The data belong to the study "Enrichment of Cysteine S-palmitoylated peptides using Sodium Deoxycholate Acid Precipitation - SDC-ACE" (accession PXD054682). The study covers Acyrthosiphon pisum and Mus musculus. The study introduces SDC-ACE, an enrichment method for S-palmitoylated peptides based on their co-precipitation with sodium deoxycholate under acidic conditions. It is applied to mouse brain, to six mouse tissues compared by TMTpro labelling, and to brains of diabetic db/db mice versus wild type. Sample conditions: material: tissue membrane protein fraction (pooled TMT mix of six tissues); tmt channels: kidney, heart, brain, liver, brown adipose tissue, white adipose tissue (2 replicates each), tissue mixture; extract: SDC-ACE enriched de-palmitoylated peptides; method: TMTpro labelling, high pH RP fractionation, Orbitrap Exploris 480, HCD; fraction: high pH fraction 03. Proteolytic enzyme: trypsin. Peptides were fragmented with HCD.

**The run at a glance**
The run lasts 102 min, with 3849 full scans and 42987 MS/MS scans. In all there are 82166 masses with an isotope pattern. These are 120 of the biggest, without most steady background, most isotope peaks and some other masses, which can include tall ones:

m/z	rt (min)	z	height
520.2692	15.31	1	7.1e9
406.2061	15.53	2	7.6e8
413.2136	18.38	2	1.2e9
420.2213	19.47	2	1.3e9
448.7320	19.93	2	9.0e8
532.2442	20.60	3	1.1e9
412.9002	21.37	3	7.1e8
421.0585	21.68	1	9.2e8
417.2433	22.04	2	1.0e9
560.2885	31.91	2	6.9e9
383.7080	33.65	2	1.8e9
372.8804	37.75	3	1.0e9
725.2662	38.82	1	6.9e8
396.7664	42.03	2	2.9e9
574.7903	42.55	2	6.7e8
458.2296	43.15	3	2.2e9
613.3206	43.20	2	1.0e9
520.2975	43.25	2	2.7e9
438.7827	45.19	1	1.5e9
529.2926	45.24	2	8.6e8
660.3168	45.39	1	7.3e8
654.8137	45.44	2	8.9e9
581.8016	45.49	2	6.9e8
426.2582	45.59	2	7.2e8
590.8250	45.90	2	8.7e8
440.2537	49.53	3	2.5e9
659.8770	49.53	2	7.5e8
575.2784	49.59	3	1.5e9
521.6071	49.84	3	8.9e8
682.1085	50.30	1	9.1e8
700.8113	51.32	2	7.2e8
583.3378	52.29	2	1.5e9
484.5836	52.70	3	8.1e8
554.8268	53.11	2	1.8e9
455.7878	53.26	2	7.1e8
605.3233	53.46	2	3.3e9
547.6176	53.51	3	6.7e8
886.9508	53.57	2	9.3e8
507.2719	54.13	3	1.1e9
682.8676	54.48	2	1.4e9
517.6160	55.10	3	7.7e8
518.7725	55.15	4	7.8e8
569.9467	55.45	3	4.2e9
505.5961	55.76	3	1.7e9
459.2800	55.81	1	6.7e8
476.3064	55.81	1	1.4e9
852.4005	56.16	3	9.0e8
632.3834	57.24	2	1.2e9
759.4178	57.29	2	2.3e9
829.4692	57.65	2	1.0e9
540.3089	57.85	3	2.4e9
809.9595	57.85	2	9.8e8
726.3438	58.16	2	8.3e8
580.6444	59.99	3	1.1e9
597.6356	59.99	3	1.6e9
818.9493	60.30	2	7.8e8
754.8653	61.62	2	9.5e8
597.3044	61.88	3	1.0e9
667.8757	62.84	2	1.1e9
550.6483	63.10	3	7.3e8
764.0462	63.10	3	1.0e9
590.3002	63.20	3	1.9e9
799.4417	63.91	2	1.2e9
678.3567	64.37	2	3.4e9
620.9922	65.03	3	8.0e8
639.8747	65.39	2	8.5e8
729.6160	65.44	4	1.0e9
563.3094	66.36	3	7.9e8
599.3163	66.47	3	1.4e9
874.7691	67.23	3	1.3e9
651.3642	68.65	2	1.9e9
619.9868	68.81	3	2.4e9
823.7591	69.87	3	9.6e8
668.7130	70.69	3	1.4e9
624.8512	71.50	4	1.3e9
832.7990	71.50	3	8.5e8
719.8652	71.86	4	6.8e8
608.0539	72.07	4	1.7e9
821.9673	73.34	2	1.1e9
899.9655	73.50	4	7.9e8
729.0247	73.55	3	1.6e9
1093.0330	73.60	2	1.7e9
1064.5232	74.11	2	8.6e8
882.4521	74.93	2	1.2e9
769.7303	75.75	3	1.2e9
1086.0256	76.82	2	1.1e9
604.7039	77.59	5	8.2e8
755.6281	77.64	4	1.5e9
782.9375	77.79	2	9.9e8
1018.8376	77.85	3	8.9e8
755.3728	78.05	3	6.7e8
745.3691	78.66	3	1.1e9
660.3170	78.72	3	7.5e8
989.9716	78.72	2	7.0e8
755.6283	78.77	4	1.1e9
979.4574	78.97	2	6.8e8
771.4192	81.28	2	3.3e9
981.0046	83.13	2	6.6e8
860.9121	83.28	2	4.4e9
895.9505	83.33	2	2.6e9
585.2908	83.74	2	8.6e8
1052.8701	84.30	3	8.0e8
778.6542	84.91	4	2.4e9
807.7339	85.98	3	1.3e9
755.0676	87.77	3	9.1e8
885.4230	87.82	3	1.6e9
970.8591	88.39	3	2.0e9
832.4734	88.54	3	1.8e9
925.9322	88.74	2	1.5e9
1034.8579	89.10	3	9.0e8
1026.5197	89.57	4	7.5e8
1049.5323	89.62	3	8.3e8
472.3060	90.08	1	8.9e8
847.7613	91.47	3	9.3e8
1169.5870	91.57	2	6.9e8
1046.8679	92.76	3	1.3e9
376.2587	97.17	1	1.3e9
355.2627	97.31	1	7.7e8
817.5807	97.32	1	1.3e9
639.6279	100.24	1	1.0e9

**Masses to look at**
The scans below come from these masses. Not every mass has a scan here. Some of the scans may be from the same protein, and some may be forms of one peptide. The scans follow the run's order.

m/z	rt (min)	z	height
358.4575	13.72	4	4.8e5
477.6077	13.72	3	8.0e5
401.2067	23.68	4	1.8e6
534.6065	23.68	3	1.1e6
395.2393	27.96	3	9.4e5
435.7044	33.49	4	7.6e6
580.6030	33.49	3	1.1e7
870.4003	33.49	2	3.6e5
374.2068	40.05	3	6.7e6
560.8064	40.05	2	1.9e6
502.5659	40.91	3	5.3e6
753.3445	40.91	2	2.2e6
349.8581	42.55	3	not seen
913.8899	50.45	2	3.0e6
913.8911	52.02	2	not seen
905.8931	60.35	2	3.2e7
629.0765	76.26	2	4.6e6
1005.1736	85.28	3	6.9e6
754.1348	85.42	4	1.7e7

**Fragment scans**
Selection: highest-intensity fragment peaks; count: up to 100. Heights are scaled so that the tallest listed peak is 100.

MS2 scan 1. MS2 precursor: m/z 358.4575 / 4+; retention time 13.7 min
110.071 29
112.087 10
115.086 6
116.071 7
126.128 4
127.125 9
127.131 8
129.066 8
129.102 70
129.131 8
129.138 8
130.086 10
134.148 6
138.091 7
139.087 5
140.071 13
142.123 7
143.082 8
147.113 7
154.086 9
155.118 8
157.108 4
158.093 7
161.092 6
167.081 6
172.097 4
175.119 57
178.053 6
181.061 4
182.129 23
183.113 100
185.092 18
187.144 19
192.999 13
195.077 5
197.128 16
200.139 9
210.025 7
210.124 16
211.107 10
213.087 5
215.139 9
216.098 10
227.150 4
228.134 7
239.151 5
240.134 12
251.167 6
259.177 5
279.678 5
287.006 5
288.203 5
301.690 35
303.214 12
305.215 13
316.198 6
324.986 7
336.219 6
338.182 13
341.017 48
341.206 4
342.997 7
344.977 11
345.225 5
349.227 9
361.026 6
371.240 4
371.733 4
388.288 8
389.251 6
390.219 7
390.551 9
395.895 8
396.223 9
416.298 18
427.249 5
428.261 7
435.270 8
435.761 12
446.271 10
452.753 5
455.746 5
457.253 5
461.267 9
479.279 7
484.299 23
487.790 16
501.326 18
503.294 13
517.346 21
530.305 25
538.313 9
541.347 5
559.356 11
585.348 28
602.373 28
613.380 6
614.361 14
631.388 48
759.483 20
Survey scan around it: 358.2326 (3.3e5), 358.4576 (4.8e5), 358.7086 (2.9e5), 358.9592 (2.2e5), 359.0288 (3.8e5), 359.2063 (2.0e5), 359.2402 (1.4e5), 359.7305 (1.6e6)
ID: QVQTSQKNTLRK (99%)
Source protein: Desmoplakin (Dsp, E9Q557)
Marked peaks: 112.087 = Imm-R-NH3, 129.102 = y1-H2O, 130.086 = y1-NH3, 147.113 = y1, 200.139 = a2, 210.124 = b2-H2O, 211.107 = b2-NH3, 228.134 = b2, 259.177 = y4++, 303.214 = y2, 316.198 = y5++, 338.182 = b3-H2O, 371.240 = y6-H2O++, 371.733 = y6-NH3++, 416.298 = y3, 435.270 = y7-H2O++, 435.761 = y7-NH3++, 479.279 = y8-NH3++, 487.790 = y8++, 517.346 = y4, 538.313 = y9++, 613.380 = y5-H2O, 614.361 = y5-NH3, 631.388 = y5, 759.483 = y6

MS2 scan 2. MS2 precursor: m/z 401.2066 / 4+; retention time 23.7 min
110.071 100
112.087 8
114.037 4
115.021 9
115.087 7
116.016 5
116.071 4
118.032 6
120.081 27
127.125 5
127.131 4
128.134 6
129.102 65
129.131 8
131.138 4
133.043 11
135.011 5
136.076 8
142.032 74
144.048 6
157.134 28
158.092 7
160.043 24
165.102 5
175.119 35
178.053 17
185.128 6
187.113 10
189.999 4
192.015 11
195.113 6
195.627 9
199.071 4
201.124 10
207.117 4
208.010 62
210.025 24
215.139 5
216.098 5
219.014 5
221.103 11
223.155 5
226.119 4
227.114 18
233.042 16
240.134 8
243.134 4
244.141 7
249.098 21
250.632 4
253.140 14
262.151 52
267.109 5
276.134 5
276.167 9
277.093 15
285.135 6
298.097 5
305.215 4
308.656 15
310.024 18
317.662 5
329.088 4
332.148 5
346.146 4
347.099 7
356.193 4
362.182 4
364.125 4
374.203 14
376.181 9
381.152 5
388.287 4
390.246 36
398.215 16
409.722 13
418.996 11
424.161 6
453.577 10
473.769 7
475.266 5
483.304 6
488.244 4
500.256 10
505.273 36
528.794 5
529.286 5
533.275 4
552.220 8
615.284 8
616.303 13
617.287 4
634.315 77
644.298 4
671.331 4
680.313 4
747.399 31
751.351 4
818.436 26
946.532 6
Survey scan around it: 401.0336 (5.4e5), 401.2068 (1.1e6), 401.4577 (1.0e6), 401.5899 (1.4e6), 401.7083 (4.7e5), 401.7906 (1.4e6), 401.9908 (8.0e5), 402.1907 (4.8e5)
ID: NEHFQKAIEDKSR (99%)
Source protein: Desmoplakin (Dsp, E9Q557)
Marked peaks: 110.071 = Imm-H, 112.087 = Imm-R-NH3, 120.081 = Imm-F, 157.134 = int(AI-CO), 158.092 = y1-NH3, 175.119 = y1, 185.128 = int(AI), 187.113 = y3-NH3++, 195.627 = y3++, 215.139 = int(IE-CO), 216.098 = a2, 243.134 = int(IE), 244.141 = y2-H2O, 249.098 = int(EH-H2O), 253.140 = y4++, 262.151 = y2, 267.109 = int(EH), 276.134 = int(FQ), 285.135 = int(HF), 308.656 = y5-H2O++, 317.662 = y5++, 364.125 = b3-NH3, 374.203 = y6++, 381.152 = b3, 390.246 = y3, 409.722 = y7++, 453.577 = y11+++, 473.769 = y8++, 475.266 = int(FQKA), 488.244 = y4-NH3, 505.273 = y4, 528.794 = y9-H2O++, 529.286 = y9-NH3++, 616.303 = y5-H2O, 617.287 = y5-NH3, 634.315 = y5, 747.399 = y6, 818.436 = y7, 946.532 = y8

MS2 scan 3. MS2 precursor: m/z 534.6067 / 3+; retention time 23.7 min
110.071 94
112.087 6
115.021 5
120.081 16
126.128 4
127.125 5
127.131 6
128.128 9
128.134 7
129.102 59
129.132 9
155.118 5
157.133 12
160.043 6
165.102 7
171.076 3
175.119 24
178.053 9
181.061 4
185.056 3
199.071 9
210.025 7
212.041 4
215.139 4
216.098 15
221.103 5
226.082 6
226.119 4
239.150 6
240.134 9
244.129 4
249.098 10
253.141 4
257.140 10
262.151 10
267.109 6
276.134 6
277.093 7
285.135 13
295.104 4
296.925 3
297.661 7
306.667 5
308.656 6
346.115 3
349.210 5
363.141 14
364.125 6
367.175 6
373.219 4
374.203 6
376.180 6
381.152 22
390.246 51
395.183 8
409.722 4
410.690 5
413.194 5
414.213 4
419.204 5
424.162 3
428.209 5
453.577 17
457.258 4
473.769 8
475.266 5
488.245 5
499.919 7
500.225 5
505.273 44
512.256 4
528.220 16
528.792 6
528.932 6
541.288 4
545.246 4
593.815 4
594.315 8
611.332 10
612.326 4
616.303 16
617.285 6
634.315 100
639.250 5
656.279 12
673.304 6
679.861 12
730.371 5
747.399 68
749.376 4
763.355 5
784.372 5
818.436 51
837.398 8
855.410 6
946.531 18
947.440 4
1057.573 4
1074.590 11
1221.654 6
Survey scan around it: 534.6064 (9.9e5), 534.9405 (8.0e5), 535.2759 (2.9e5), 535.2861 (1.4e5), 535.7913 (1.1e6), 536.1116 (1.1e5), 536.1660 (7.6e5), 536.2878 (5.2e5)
The same neutral mass as scan 2, in a different charge state and at about the same time. Recurring here: that scan's y5, y6, y6++, y7, y7++, y8, y8++ and y11+++.
ID: NEHFQKAIEDKSR (99%)
Source protein: Desmoplakin (Dsp, E9Q557)
Marked peaks: 110.071 = Imm-H, 112.087 = Imm-R-NH3, 120.081 = Imm-F, 175.119 = y1, 216.098 = a2, 226.082 = b2-H2O, 244.129 = int(DK), 249.098 = int(EH-H2O), 253.141 = y4++, 257.140 = int(HF-CO), 262.151 = y2, 267.109 = int(EH), 276.134 = int(FQ), 285.135 = int(HF), 308.656 = y5-H2O++, 363.141 = b3-H2O, 364.125 = b3-NH3, 373.219 = y3-NH3, 374.203 = y6++, 381.152 = b3, 390.246 = y3, 409.722 = y7++, 413.194 = int(HFQ), 419.204 = b7-H2O++, 428.209 = b7++, 453.577 = y11+++, 473.769 = y8++, 475.266 = int(FQKA), 488.245 = y4-NH3, 500.225 = a4, 505.273 = y4, 528.220 = b4, 528.792 = y9-H2O++, 528.932 = prec-NH3+++, 541.288 = int(HFQK), 611.332 = y10++, 616.303 = y5-H2O, 617.285 = y5-NH3, 634.315 = y5, 639.250 = b5-NH3, 656.279 = b5, 679.861 = y11++, 730.371 = y6-NH3, 747.399 = y6, 784.372 = b6, 818.436 = y7, 837.398 = b7-H2O, 855.410 = b7, 946.531 = y8, 1074.590 = y9, 1221.654 = y10

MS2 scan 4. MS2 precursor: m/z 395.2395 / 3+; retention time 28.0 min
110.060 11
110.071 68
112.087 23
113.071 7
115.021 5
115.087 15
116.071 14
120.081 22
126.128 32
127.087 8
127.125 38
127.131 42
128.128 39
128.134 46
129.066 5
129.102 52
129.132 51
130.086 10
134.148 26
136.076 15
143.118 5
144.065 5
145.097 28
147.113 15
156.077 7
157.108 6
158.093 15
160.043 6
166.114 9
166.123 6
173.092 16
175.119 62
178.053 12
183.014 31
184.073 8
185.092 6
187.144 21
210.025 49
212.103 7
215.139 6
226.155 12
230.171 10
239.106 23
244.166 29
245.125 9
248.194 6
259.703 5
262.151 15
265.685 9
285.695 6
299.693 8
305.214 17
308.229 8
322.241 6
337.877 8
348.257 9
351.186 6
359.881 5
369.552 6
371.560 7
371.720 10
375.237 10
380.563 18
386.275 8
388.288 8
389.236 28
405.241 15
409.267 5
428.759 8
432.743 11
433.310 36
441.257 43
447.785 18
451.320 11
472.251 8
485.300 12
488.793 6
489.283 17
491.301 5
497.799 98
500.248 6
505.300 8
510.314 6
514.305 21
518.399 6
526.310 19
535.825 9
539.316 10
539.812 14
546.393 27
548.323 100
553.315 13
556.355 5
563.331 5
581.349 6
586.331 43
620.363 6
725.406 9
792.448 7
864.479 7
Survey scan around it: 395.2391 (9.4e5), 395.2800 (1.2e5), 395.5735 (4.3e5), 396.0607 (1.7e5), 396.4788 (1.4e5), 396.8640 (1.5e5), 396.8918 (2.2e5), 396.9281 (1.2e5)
ID: ATLRRPNISR (99%)
Source protein: Extracellular calcium-sensing receptor (Casr, Q9QY96)
Marked peaks: 112.087 = Imm-R-NH3, 145.097 = a2, 157.108 = y1-H2O, 158.093 = y1-NH3, 173.092 = b2, 175.119 = y1, 245.125 = y2-NH3, 262.151 = y2, 299.693 = b5++, 337.877 = y8+++, 371.560 = y9+++, 371.720 = y6++, 375.237 = y3, 389.236 = prec-H2O+++, 405.241 = b7++, 441.257 = y7-NH3++, 472.251 = y4-NH3, 489.283 = y4, 497.799 = y8-NH3++, 505.300 = b9++, 548.323 = y9-NH3++, 581.349 = b5-NH3, 586.331 = y5, 725.406 = y6-NH3, 792.448 = b7-NH3

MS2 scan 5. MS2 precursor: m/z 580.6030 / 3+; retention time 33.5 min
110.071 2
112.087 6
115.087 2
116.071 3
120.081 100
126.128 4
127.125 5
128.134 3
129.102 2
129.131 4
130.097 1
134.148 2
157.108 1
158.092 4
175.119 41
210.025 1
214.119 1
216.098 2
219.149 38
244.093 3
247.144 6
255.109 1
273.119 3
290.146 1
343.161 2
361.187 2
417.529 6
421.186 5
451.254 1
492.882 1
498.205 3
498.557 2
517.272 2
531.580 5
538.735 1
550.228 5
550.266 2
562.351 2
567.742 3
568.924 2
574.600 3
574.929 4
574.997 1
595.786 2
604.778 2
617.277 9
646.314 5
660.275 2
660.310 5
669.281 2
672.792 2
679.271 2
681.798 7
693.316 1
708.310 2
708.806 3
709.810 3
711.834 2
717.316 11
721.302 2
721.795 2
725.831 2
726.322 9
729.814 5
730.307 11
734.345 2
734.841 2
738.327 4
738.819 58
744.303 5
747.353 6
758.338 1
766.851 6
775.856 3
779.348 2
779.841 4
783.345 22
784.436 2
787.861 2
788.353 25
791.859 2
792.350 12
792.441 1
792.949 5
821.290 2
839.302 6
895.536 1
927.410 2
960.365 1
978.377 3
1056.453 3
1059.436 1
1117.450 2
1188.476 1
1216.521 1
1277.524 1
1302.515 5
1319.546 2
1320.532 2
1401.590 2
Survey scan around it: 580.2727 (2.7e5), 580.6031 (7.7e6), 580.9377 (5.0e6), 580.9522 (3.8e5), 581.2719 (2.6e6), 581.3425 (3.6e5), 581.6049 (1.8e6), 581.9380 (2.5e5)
ID: FVNEVRRC[Carbamidomethyl]EEMDR (99%)
Source protein: V-type proton ATPase 116 kDa subunit a 1 (Atp6v0a1, Q9Z1G4)
Marked peaks: 112.087 = Imm-R-NH3, 120.081 = Imm-F, 157.108 = y1-H2O, 158.092 = y1-NH3, 175.119 = y1, 214.119 = int(VN), 216.098 = int(NE-CO), 219.149 = a2, 244.093 = int(NE), 247.144 = b2, 273.119 = y2-NH3, 290.146 = y2, 343.161 = int(VNE), 361.187 = b3, 421.186 = y3, 451.254 = b7++, 498.205 = y7++, 498.557 = y11+++, 531.580 = y12+++, 550.228 = y4, 567.742 = y8-NH3++, 574.600 = prec-H2O+++, 574.929 = prec-NH3+++, 595.786 = b9++, 617.277 = y9-NH3++, 660.310 = b10++, 679.271 = y5, 681.798 = y10-NH3++, 717.316 = b11-NH3++, 725.831 = b11++, 738.327 = y11-H2O++, 738.819 = y11-NH3++, 783.345 = b12++, 787.861 = y12-H2O++, 788.353 = y12-NH3++, 821.290 = y6-H2O, 839.302 = y6, 978.377 = y7-NH3

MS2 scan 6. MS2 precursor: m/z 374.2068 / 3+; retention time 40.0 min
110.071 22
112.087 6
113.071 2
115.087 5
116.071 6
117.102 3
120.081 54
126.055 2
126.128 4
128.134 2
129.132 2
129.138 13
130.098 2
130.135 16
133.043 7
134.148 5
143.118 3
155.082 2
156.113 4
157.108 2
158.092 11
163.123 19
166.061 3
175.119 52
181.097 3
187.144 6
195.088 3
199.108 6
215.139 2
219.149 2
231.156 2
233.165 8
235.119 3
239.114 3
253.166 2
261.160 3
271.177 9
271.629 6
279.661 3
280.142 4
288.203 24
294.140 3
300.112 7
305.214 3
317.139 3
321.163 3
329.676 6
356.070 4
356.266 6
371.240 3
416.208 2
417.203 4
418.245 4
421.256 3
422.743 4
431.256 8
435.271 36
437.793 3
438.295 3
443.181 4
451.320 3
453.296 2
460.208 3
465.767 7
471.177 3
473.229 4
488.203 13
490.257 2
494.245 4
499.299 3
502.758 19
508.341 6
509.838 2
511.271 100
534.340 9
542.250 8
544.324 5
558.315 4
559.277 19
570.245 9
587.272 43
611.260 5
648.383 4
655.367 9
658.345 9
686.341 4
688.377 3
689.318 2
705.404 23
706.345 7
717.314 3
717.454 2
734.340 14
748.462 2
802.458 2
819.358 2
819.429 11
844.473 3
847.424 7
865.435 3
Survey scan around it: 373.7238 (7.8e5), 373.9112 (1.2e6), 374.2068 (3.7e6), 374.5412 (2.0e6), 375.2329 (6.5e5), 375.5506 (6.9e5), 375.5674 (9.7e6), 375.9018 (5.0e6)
ID: VC[Carbamidomethyl]RGNVFLR (99%)
Source protein: V-type proton ATPase 116 kDa subunit a 1 (Atp6v0a1, Q9Z1G4)
Marked peaks: 112.087 = Imm-R-NH3, 120.081 = Imm-F, 133.043 = Imm-C(cam), 157.108 = y1-H2O, 158.092 = y1-NH3, 175.119 = y1, 233.165 = int(FL-CO), 261.160 = int(FL), 271.177 = y2-NH3, 288.203 = y2, 294.140 = b5++, 317.139 = int(C[Carbamidomethyl]R), 416.208 = b3, 418.245 = y3-NH3, 422.743 = y7-NH3++, 431.256 = y7++, 435.271 = y3, 473.229 = b4, 488.203 = int(C[Carbamidomethyl]RGN), 502.758 = y8-NH3++, 511.271 = y8++, 534.340 = y4, 559.277 = a5, 570.245 = b5-NH3, 587.272 = b5, 648.383 = y5, 658.345 = a6, 686.341 = b6, 688.377 = y6-NH3, 705.404 = y6, 844.473 = y7-NH3

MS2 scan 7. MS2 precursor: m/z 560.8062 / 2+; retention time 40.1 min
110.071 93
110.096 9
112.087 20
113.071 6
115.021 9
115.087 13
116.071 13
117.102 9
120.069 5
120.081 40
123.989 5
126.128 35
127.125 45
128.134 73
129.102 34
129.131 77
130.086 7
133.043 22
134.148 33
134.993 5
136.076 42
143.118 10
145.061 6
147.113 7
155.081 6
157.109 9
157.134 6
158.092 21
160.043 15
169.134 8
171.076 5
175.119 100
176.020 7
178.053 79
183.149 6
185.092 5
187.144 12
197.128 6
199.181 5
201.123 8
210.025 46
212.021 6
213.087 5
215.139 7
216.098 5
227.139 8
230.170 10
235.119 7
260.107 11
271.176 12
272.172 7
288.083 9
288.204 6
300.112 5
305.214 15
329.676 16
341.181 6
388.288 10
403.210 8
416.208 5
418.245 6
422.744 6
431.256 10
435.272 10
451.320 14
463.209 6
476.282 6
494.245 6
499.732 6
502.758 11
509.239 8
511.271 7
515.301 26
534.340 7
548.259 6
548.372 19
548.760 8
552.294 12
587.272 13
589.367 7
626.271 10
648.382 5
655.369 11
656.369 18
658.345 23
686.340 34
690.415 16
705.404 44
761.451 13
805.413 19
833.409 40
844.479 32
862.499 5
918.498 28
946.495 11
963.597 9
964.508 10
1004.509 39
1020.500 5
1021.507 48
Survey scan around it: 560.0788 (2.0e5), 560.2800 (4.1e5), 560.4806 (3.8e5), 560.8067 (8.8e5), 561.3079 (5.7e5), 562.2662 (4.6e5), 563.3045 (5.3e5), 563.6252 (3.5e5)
Same neutral mass as scan 6, at another charge and at about the same time. Recurring here: that scan's y1, y2, y3, y4, y5, y6, y7++ and y8++.
ID: VC[Carbamidomethyl]RGNVFLR (99%)
Source protein: V-type proton ATPase 116 kDa subunit a 1 (Atp6v0a1, Q9Z1G4)
Marked peaks: 112.087 = Imm-R-NH3, 120.081 = Imm-F, 133.043 = Imm-C(cam), 157.109 = y1-H2O, 158.092 = y1-NH3, 175.119 = y1, 260.107 = b2, 271.176 = y2-NH3, 288.204 = y2, 416.208 = b3, 418.245 = y3-NH3, 422.744 = y7-NH3++, 431.256 = y7++, 435.272 = y3, 502.758 = y8-NH3++, 511.271 = y8++, 534.340 = y4, 552.294 = prec-NH3++, 587.272 = b5, 648.382 = y5, 658.345 = a6, 686.340 = b6, 705.404 = y6, 805.413 = a7, 833.409 = b7, 844.479 = y7-NH3, 918.498 = a8, 946.495 = b8, 1004.509 = y8-NH3

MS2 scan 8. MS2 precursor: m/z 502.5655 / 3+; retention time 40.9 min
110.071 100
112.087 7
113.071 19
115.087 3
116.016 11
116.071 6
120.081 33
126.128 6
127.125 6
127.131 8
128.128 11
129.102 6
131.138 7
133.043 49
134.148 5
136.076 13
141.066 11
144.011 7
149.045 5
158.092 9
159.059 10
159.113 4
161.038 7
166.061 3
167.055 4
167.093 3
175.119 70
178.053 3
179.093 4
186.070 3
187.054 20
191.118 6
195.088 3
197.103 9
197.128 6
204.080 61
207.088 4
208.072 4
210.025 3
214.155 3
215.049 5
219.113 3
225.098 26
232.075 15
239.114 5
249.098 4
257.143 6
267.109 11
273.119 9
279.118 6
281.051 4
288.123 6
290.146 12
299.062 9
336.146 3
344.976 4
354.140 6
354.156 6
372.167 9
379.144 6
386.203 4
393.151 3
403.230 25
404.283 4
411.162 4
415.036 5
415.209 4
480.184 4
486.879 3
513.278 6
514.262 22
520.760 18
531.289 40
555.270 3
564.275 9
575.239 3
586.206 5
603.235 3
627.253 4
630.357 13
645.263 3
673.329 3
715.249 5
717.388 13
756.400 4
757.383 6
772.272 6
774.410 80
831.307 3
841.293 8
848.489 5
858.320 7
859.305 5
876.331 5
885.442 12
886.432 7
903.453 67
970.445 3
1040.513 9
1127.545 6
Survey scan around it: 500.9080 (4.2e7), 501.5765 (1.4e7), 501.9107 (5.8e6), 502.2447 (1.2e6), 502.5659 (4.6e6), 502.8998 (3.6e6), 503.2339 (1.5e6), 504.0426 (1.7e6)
ID: C[Carbamidomethyl]AFSHEGSVQLDR (99%)
Source protein: Cytochrome P450 4A12A (Cyp4a12a, Q91WL5) (or a close relative)
Marked peaks: 110.071 = Imm-H, 112.087 = Imm-R-NH3, 120.081 = Imm-F, 133.043 = a1, 158.092 = y1-NH3, 175.119 = y1, 191.118 = int(AF-CO), 197.103 = int(SH-CO), 204.080 = a2, 207.088 = int(SH-H2O), 219.113 = int(AF), 225.098 = int(SH), 232.075 = b2, 239.114 = int(HE-CO), 249.098 = int(HE-H2O), 257.143 = y4-H2O++, 267.109 = int(HE), 273.119 = y2-NH3, 290.146 = y2, 354.140 = int(SHE), 354.156 = int(FSH-H2O), 372.167 = int(FSH), 379.144 = b3, 386.203 = y3-NH3, 403.230 = y3, 411.162 = int(SHEG), 513.278 = y4-H2O, 514.262 = y4-NH3, 520.760 = y9++, 531.289 = y4, 555.270 = y10-H2O++, 564.275 = y10++, 575.239 = a5, 603.235 = b5, 630.357 = y5, 673.329 = y12++, 717.388 = y6, 756.400 = y7-H2O, 757.383 = y7-NH3, 774.410 = y7, 858.320 = b8-H2O, 876.331 = b8, 885.442 = y8-H2O, 886.432 = y8-NH3, 903.453 = y8, 1040.513 = y9, 1127.545 = y10

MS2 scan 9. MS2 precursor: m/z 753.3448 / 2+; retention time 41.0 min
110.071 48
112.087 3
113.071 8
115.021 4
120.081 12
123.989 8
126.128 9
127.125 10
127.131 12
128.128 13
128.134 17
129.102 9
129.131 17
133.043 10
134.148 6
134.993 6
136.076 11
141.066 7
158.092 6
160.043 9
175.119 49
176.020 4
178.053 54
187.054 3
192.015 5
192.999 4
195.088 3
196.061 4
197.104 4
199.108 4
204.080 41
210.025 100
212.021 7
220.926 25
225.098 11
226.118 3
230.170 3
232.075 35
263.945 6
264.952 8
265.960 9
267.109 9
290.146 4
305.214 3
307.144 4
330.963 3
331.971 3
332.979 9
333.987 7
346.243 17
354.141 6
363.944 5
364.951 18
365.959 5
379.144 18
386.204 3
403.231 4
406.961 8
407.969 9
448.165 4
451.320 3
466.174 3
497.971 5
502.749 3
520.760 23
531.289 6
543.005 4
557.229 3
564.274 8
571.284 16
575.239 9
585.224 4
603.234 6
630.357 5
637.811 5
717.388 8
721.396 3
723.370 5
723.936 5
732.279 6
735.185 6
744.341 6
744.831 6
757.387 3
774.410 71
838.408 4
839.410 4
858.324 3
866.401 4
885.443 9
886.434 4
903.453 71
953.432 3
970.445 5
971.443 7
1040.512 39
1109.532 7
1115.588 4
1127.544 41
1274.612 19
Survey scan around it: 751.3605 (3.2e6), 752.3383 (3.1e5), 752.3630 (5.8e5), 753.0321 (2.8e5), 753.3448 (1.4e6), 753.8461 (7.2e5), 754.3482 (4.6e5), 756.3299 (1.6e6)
The same neutral mass as scan 8, in a different charge state and at about the same time. Recurring here: that scan's y5, y6, y7, y8, y9, y9++, y10 and y10++.
ID: C[Carbamidomethyl]AFSHEGSVQLDR (99%)
Source protein: Cytochrome P450 4A12A (Cyp4a12a, Q91WL5) (or a close relative)
Marked peaks: 110.071 = Imm-H, 112.087 = Imm-R-NH3, 120.081 = Imm-F, 133.043 = a1, 158.092 = y1-NH3, 175.119 = y1, 197.104 = int(SH-CO), 204.080 = a2, 225.098 = int(SH), 232.075 = b2, 267.109 = int(HE), 290.146 = y2, 354.141 = int(SHE), 379.144 = b3, 386.204 = y3-NH3, 403.231 = y3, 448.165 = b4-H2O, 466.174 = b4, 520.760 = y9++, 531.289 = y4, 564.274 = y10++, 575.239 = a5, 585.224 = b5-H2O, 603.234 = b5, 630.357 = y5, 637.811 = y11++, 717.388 = y6, 732.279 = b6, 744.341 = prec-H2O++, 744.831 = prec-NH3++, 757.387 = y7-NH3, 774.410 = y7, 858.324 = b8-H2O, 885.443 = y8-H2O, 886.434 = y8-NH3, 903.453 = y8, 1040.512 = y9, 1109.532 = y10-H2O, 1127.544 = y10, 1274.612 = y11

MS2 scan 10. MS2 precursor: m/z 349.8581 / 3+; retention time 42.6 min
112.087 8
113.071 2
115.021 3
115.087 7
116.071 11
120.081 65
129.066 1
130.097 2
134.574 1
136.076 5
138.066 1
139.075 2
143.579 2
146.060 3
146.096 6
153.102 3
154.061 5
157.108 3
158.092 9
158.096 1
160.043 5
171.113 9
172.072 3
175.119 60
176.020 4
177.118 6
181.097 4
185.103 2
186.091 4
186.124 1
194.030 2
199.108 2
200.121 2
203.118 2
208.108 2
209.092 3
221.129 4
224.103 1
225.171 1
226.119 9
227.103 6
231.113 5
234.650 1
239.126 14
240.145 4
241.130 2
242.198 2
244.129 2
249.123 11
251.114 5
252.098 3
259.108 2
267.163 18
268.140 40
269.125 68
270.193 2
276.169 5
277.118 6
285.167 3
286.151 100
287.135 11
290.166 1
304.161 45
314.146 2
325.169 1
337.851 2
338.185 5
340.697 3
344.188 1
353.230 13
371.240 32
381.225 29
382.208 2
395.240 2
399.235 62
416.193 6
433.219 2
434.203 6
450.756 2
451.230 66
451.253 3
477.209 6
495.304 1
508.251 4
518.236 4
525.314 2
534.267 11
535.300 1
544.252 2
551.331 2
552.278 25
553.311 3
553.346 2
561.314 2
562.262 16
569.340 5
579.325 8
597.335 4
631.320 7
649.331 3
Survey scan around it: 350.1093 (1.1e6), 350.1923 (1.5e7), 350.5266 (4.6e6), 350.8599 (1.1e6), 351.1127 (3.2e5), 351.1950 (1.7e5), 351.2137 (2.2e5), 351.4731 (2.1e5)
ID: ERIPTFER (99%)
Source protein: V-type proton ATPase 116 kDa subunit a 1 (Atp6v0a1, Q9Z1G4)
Marked peaks: 112.087 = Imm-R-NH3, 120.081 = Imm-F, 134.574 = b2-H2O++, 143.579 = b2++, 157.108 = y1-H2O, 158.092 = y1-NH3, 171.113 = int(PT-CO), 175.119 = y1, 181.097 = int(PT-H2O), 199.108 = int(PT), 200.121 = b3++, 221.129 = int(TF-CO), 226.119 = y3++, 231.113 = int(TF-H2O), 242.198 = int(RI-CO), 249.123 = int(TF), 259.108 = int(FE-H2O), 268.140 = b2-H2O, 269.125 = b2-NH3, 270.193 = int(RI), 277.118 = int(FE), 286.151 = b2, 287.135 = y2-NH3, 290.166 = b5-H2O++, 304.161 = y2, 325.169 = y5++, 371.240 = a3, 381.225 = b3-H2O, 382.208 = b3-NH3, 399.235 = b3, 433.219 = y3-H2O, 434.203 = y3-NH3, 450.756 = y7-H2O++, 451.230 = y3, 534.267 = y4-H2O, 552.278 = y4, 569.340 = a5, 579.325 = b5-H2O, 597.335 = b5, 631.320 = y5-H2O, 649.331 = y5

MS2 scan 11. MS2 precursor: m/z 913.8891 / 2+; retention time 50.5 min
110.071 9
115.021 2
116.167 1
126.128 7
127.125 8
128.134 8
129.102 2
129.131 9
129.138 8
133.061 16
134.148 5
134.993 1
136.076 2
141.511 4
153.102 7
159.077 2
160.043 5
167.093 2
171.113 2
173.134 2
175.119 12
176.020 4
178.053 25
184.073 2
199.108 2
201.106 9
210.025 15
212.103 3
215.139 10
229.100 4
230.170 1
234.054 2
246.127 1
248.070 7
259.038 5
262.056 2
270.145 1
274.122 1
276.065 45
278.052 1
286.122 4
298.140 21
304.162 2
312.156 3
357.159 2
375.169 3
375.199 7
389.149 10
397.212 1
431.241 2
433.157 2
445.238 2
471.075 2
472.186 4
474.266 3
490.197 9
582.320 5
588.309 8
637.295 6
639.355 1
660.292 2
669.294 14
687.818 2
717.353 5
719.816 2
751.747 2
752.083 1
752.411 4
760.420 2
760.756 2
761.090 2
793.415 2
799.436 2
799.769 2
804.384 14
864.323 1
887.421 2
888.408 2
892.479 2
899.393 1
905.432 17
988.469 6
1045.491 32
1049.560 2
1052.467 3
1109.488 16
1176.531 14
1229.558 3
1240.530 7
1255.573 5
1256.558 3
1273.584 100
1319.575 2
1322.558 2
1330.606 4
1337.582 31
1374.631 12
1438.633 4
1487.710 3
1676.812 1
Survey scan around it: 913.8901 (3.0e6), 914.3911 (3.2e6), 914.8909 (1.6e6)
ID: DC[Carbamidomethyl]LTPMGM[Oxidation]TSENVAER (99%)
Source protein: 3-ketoacyl-CoA thiolase A, peroxisomal (Acaa1a, Q921H8)
Marked peaks: 175.119 = y1, 248.070 = a2, 276.065 = b2, 286.122 = int(PMG), 304.162 = y2, 357.159 = int(C[Carbamidomethyl]LT-H2O), 375.169 = int(C[Carbamidomethyl]LT), 375.199 = y3, 389.149 = b3, 433.157 = int(PMGM[Oxidation]), 472.186 = b4-H2O, 474.266 = y4, 490.197 = b4, 588.309 = y5, 637.295 = y12-CH4SO++, 660.292 = y12-H2O++, 669.294 = y12++, 687.818 = y13-CH4SO++, 717.353 = y6, 719.816 = y13++, 804.384 = y7, 887.421 = y8-H2O, 888.408 = y8-NH3, 905.432 = y8, 988.469 = y9-CH4SO, 1045.491 = y10-CH4SO, 1052.467 = y9, 1109.488 = y10, 1176.531 = y11-CH4SO, 1240.530 = y11, 1273.584 = y12-CH4SO, 1319.575 = y12-H2O, 1337.582 = y12, 1374.631 = y13-CH4SO, 1438.633 = y13, 1487.710 = y14-CH4SO

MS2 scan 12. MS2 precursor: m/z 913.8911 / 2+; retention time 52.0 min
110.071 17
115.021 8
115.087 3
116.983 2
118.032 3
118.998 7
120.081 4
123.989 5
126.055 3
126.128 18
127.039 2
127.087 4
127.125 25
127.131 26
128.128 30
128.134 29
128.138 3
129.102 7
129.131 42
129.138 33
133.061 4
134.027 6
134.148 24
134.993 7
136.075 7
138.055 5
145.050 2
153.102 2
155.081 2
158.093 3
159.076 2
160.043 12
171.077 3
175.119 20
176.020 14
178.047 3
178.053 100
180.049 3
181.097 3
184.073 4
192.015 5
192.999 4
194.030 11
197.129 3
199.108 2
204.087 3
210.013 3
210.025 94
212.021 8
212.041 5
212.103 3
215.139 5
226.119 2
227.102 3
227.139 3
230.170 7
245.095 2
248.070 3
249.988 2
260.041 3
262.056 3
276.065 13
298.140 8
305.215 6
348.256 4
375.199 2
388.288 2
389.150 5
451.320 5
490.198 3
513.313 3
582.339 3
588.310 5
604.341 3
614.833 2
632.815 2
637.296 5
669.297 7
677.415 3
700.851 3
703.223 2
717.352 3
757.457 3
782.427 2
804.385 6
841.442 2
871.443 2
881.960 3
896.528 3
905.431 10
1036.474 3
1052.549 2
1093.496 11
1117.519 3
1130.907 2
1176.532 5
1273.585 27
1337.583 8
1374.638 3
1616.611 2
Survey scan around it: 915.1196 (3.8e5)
Same precursor as scan 11, but 2 min later. A modification may sit on another residue here, which would move the fragments between the two sites. Shared peaks include that scan's y1, y3, y5, y6, y7, y8, y12 and y12++.
ID: DC[Carbamidomethyl]LTPM[Oxidation]GMTSENVAER (90%)
Source protein: 3-ketoacyl-CoA thiolase A, peroxisomal (Acaa1a, Q921H8)
Marked peaks: 158.093 = y1-NH3, 175.119 = y1, 248.070 = a2, 276.065 = b2, 375.199 = y3, 389.150 = b3, 490.198 = b4, 588.310 = y5, 637.296 = y12-CH4SO++, 669.297 = y12++, 717.352 = y6, 804.385 = y7, 905.431 = y8, 1036.474 = y9, 1093.496 = y10, 1176.532 = y11-CH4SO, 1273.585 = y12-CH4SO, 1337.583 = y12, 1374.638 = y13-CH4SO

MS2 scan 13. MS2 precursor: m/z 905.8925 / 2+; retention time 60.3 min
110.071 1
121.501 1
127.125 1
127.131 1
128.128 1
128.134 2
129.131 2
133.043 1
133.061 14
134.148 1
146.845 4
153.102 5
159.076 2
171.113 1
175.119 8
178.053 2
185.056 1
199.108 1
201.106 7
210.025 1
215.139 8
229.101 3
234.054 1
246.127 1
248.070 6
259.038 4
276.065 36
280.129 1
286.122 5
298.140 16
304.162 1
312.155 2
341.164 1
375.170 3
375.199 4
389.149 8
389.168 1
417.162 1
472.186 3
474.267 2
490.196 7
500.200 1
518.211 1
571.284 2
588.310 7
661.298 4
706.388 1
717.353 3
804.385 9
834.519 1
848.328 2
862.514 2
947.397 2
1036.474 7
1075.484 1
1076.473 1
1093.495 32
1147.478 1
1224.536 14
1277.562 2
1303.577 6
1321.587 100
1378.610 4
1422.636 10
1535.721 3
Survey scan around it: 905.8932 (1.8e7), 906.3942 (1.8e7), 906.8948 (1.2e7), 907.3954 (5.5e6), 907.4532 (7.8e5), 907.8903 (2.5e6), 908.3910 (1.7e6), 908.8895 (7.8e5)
Relative to scan 11, the neutral mass is about 15.99 Da lighter. Shared peaks include that scan's b4, y1, y2, y3, y4, y5, y6 and y7. Moved by the same mass, divided by the ion's charge: that scan's y9 to 1036.474, y10 to 1093.495, y11 to 1224.536, y12 to 1321.587, y12++ to 661.298.
ID: DC[Carbamidomethyl]LTPMGMTSENVAER (99%)
Source protein: 3-ketoacyl-CoA thiolase A, peroxisomal (Acaa1a, Q921H8)
Marked peaks: 133.043 = Imm-C(cam), 171.113 = int(VA), 175.119 = y1, 199.108 = int(TP), 201.106 = int(PM-CO), 215.139 = int(LT), 229.101 = int(PM), 248.070 = a2, 276.065 = b2, 286.122 = int(PMG), 304.162 = y2, 375.170 = int(C[Carbamidomethyl]LT), 375.199 = y3, 389.149 = b3, 417.162 = int(PMGM), 472.186 = b4-H2O, 474.267 = y4, 490.196 = b4, 518.211 = int(PMGMT), 571.284 = y5-NH3, 588.310 = y5, 661.298 = y12++, 717.353 = y6, 804.385 = y7, 1036.474 = y9, 1075.484 = y10-H2O, 1076.473 = y10-NH3, 1093.495 = y10, 1224.536 = y11, 1303.577 = y12-H2O, 1321.587 = y12, 1422.636 = y13, 1535.721 = y14

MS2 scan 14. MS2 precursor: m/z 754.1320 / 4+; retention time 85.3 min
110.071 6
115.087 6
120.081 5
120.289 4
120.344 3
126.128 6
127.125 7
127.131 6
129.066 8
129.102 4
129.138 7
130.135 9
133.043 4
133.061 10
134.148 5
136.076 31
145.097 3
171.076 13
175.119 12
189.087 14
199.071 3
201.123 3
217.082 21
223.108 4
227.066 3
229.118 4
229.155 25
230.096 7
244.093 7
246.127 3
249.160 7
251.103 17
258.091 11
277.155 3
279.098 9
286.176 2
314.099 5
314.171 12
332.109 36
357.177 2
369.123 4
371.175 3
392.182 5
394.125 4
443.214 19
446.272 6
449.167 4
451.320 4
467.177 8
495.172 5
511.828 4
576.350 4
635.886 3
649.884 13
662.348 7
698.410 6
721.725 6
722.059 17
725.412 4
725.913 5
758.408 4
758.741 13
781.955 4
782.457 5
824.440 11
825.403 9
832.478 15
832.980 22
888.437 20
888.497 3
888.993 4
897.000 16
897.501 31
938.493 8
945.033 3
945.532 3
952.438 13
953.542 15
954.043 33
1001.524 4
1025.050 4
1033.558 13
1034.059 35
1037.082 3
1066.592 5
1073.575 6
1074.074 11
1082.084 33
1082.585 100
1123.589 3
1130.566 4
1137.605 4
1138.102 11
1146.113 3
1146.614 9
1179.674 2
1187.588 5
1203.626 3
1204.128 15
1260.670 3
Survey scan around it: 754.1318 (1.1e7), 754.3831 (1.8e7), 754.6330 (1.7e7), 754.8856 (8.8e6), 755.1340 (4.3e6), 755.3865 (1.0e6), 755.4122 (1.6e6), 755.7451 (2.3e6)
ID: TDDYLDQPC[Carbamidomethyl]LETINRIKLYSESLAR (99%)
Source protein: Rab GDP dissociation inhibitor alpha (Gdi1, P50396)
Marked peaks: 133.043 = Imm-C(cam), 136.076 = Imm-Y, 175.119 = y1, 189.087 = a2, 199.071 = b2-H2O, 217.082 = b2, 314.099 = b3-H2O, 332.109 = b3, 357.177 = int(LDQ), 371.175 = int(PC[Carbamidomethyl]L), 392.182 = int(DYL), 394.125 = int(DDY), 446.272 = y4, 467.177 = a4, 495.172 = b4, 662.348 = y6, 721.725 = y18+++, 725.412 = y12++, 725.913 = y12++ 13C, 781.955 = y13++, 782.457 = y13++ 13C, 825.403 = y7, 832.478 = y14++, 832.980 = y14++ 13C, 897.000 = y15++, 897.501 = y15++ 13C, 938.493 = y8, 945.033 = y16-NH3++, 945.532 = y16-NH3++ 13C, 953.542 = y16++, 954.043 = y16++ 13C, 1025.050 = y17-NH3++, 1033.558 = y17++, 1066.592 = y9, 1073.575 = y18-NH3++, 1074.074 = y18-NH3++ 13C, 1082.084 = y18++, 1137.605 = y19-NH3++, 1138.102 = y19-NH3++ 13C, 1146.113 = y19++, 1179.674 = y10, 1203.626 = y20++

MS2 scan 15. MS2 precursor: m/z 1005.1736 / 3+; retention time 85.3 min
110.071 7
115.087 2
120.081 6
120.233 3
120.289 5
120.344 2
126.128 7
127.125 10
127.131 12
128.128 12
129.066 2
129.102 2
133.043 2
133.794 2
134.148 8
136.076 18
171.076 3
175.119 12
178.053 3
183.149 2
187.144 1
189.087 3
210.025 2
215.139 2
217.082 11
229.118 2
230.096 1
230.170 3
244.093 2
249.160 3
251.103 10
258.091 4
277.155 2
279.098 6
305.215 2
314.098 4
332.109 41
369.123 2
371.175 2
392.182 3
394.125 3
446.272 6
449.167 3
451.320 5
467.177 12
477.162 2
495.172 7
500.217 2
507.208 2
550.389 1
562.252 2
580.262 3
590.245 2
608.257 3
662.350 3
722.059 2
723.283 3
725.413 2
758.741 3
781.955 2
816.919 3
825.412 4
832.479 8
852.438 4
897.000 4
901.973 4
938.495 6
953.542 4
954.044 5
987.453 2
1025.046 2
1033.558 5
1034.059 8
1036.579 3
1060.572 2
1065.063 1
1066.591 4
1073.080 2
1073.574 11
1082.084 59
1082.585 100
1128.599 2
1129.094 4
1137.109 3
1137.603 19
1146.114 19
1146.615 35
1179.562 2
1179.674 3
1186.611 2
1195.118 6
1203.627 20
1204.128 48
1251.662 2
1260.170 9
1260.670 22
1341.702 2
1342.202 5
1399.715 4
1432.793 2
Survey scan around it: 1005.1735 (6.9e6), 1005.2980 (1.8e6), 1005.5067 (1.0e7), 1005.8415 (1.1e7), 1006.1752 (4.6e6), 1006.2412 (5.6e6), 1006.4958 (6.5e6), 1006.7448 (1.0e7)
Same neutral mass as scan 14, in a different charge state and at about the same time. The peaks in common include scan 14's y13++, y14++, y15++, y16++, y17++, y18++, y19++ and y20++.
ID: TDDYLDQPC[Carbamidomethyl]LETINRIKLYSESLAR (99%)
Source protein: Rab GDP dissociation inhibitor alpha (Gdi1, P50396)
Marked peaks: 133.043 = Imm-C(cam), 136.076 = Imm-Y, 175.119 = y1, 187.144 = int(TI-CO), 189.087 = a2, 215.139 = int(TI), 217.082 = b2, 229.118 = int(LD), 230.096 = int(PC[Carbamidomethyl]-CO), 244.093 = int(DQ), 249.160 = int(YL-CO), 251.103 = int(YS), 258.091 = int(PC[Carbamidomethyl]), 277.155 = int(YL), 279.098 = int(DY), 314.098 = b3-H2O, 332.109 = b3, 371.175 = int(PC[Carbamidomethyl]L), 392.182 = int(DYL), 394.125 = int(DDY), 446.272 = y4, 467.177 = a4, 477.162 = b4-H2O, 495.172 = b4, 500.217 = int(PC[Carbamidomethyl]LE), 507.208 = int(DDYL), 580.262 = a5, 590.245 = b5-H2O, 608.257 = b5, 662.350 = y6, 723.283 = b6, 725.413 = y12++, 781.955 = y13++, 825.412 = y7, 832.479 = y14++, 897.000 = y15++, 938.495 = y8, 953.542 = y16++, 954.044 = y16++ 13C, 1025.046 = y17-NH3++, 1033.558 = y17++, 1034.059 = y17++ 13C, 1066.591 = y9, 1073.080 = y18-H2O++, 1073.574 = y18-NH3++, 1082.084 = y18++, 1082.585 = y18++ 13C, 1137.109 = y19-H2O++, 1137.603 = y19-NH3++, 1146.114 = y19++, 1146.615 = y19++ 13C, 1179.674 = y10, 1195.118 = y20-NH3++, 1203.627 = y20++, 1204.128 = y20++ 13C, 1251.662 = y21-NH3++, 1260.170 = y21++, 1260.670 = y21++ 13C, 1341.702 = y22++, 1342.202 = y22++ 13C, 1432.793 = y12-NH3

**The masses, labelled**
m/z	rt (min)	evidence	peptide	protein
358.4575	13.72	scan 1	QVQTSQKNTLRK	Dsp
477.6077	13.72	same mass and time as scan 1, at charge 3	QVQTSQKNTLRK	Dsp
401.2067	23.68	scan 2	NEHFQKAIEDKSR	Dsp
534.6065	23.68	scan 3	NEHFQKAIEDKSR	Dsp
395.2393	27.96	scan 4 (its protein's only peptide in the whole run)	ATLRRPNISR	Casr (rests on one peptide)
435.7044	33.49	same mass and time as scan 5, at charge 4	FVNEVRRC[Carbamidomethyl]EEMDR	Atp6v0a1
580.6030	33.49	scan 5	FVNEVRRC[Carbamidomethyl]EEMDR	Atp6v0a1
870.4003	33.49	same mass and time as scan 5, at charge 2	FVNEVRRC[Carbamidomethyl]EEMDR	Atp6v0a1
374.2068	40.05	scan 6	VC[Carbamidomethyl]RGNVFLR	Atp6v0a1
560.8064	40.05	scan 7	VC[Carbamidomethyl]RGNVFLR	Atp6v0a1
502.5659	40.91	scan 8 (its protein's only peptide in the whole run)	C[Carbamidomethyl]AFSHEGSVQLDR	Cyp4a12a (or a close relative) (rests on one peptide)
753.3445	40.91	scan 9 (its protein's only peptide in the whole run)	C[Carbamidomethyl]AFSHEGSVQLDR	Cyp4a12a (or a close relative) (rests on one peptide)
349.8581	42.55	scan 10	ERIPTFER	Atp6v0a1
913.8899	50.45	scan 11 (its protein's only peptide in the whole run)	DC[Carbamidomethyl]LTPMGM[Oxidation]TSENVAER	Acaa1a (rests on one peptide)
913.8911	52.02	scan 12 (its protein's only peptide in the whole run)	DC[Carbamidomethyl]LTPM[Oxidation]GMTSENVAER	Acaa1a (rests on one peptide)
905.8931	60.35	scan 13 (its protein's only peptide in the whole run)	DC[Carbamidomethyl]LTPMGMTSENVAER	Acaa1a (rests on one peptide)
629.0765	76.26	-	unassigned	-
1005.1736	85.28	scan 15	TDDYLDQPC[Carbamidomethyl]LETINRIKLYSESLAR	Gdi1
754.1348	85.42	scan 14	TDDYLDQPC[Carbamidomethyl]LETINRIKLYSESLAR	Gdi1

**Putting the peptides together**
- Scans 1, 2 and 3: 2 peptides of Desmoplakin (Dsp, E9Q557). These scans cover residues 1694-1706 and 2464-2475 of its 2883 residues.
- Scans 5, 6, 7 and 10: 3 peptides of V-type proton ATPase 116 kDa subunit a 1 (Atp6v0a1, Q9Z1G4). These scans cover residues 51-63, 185-192 and 197-205 of its 839 residues.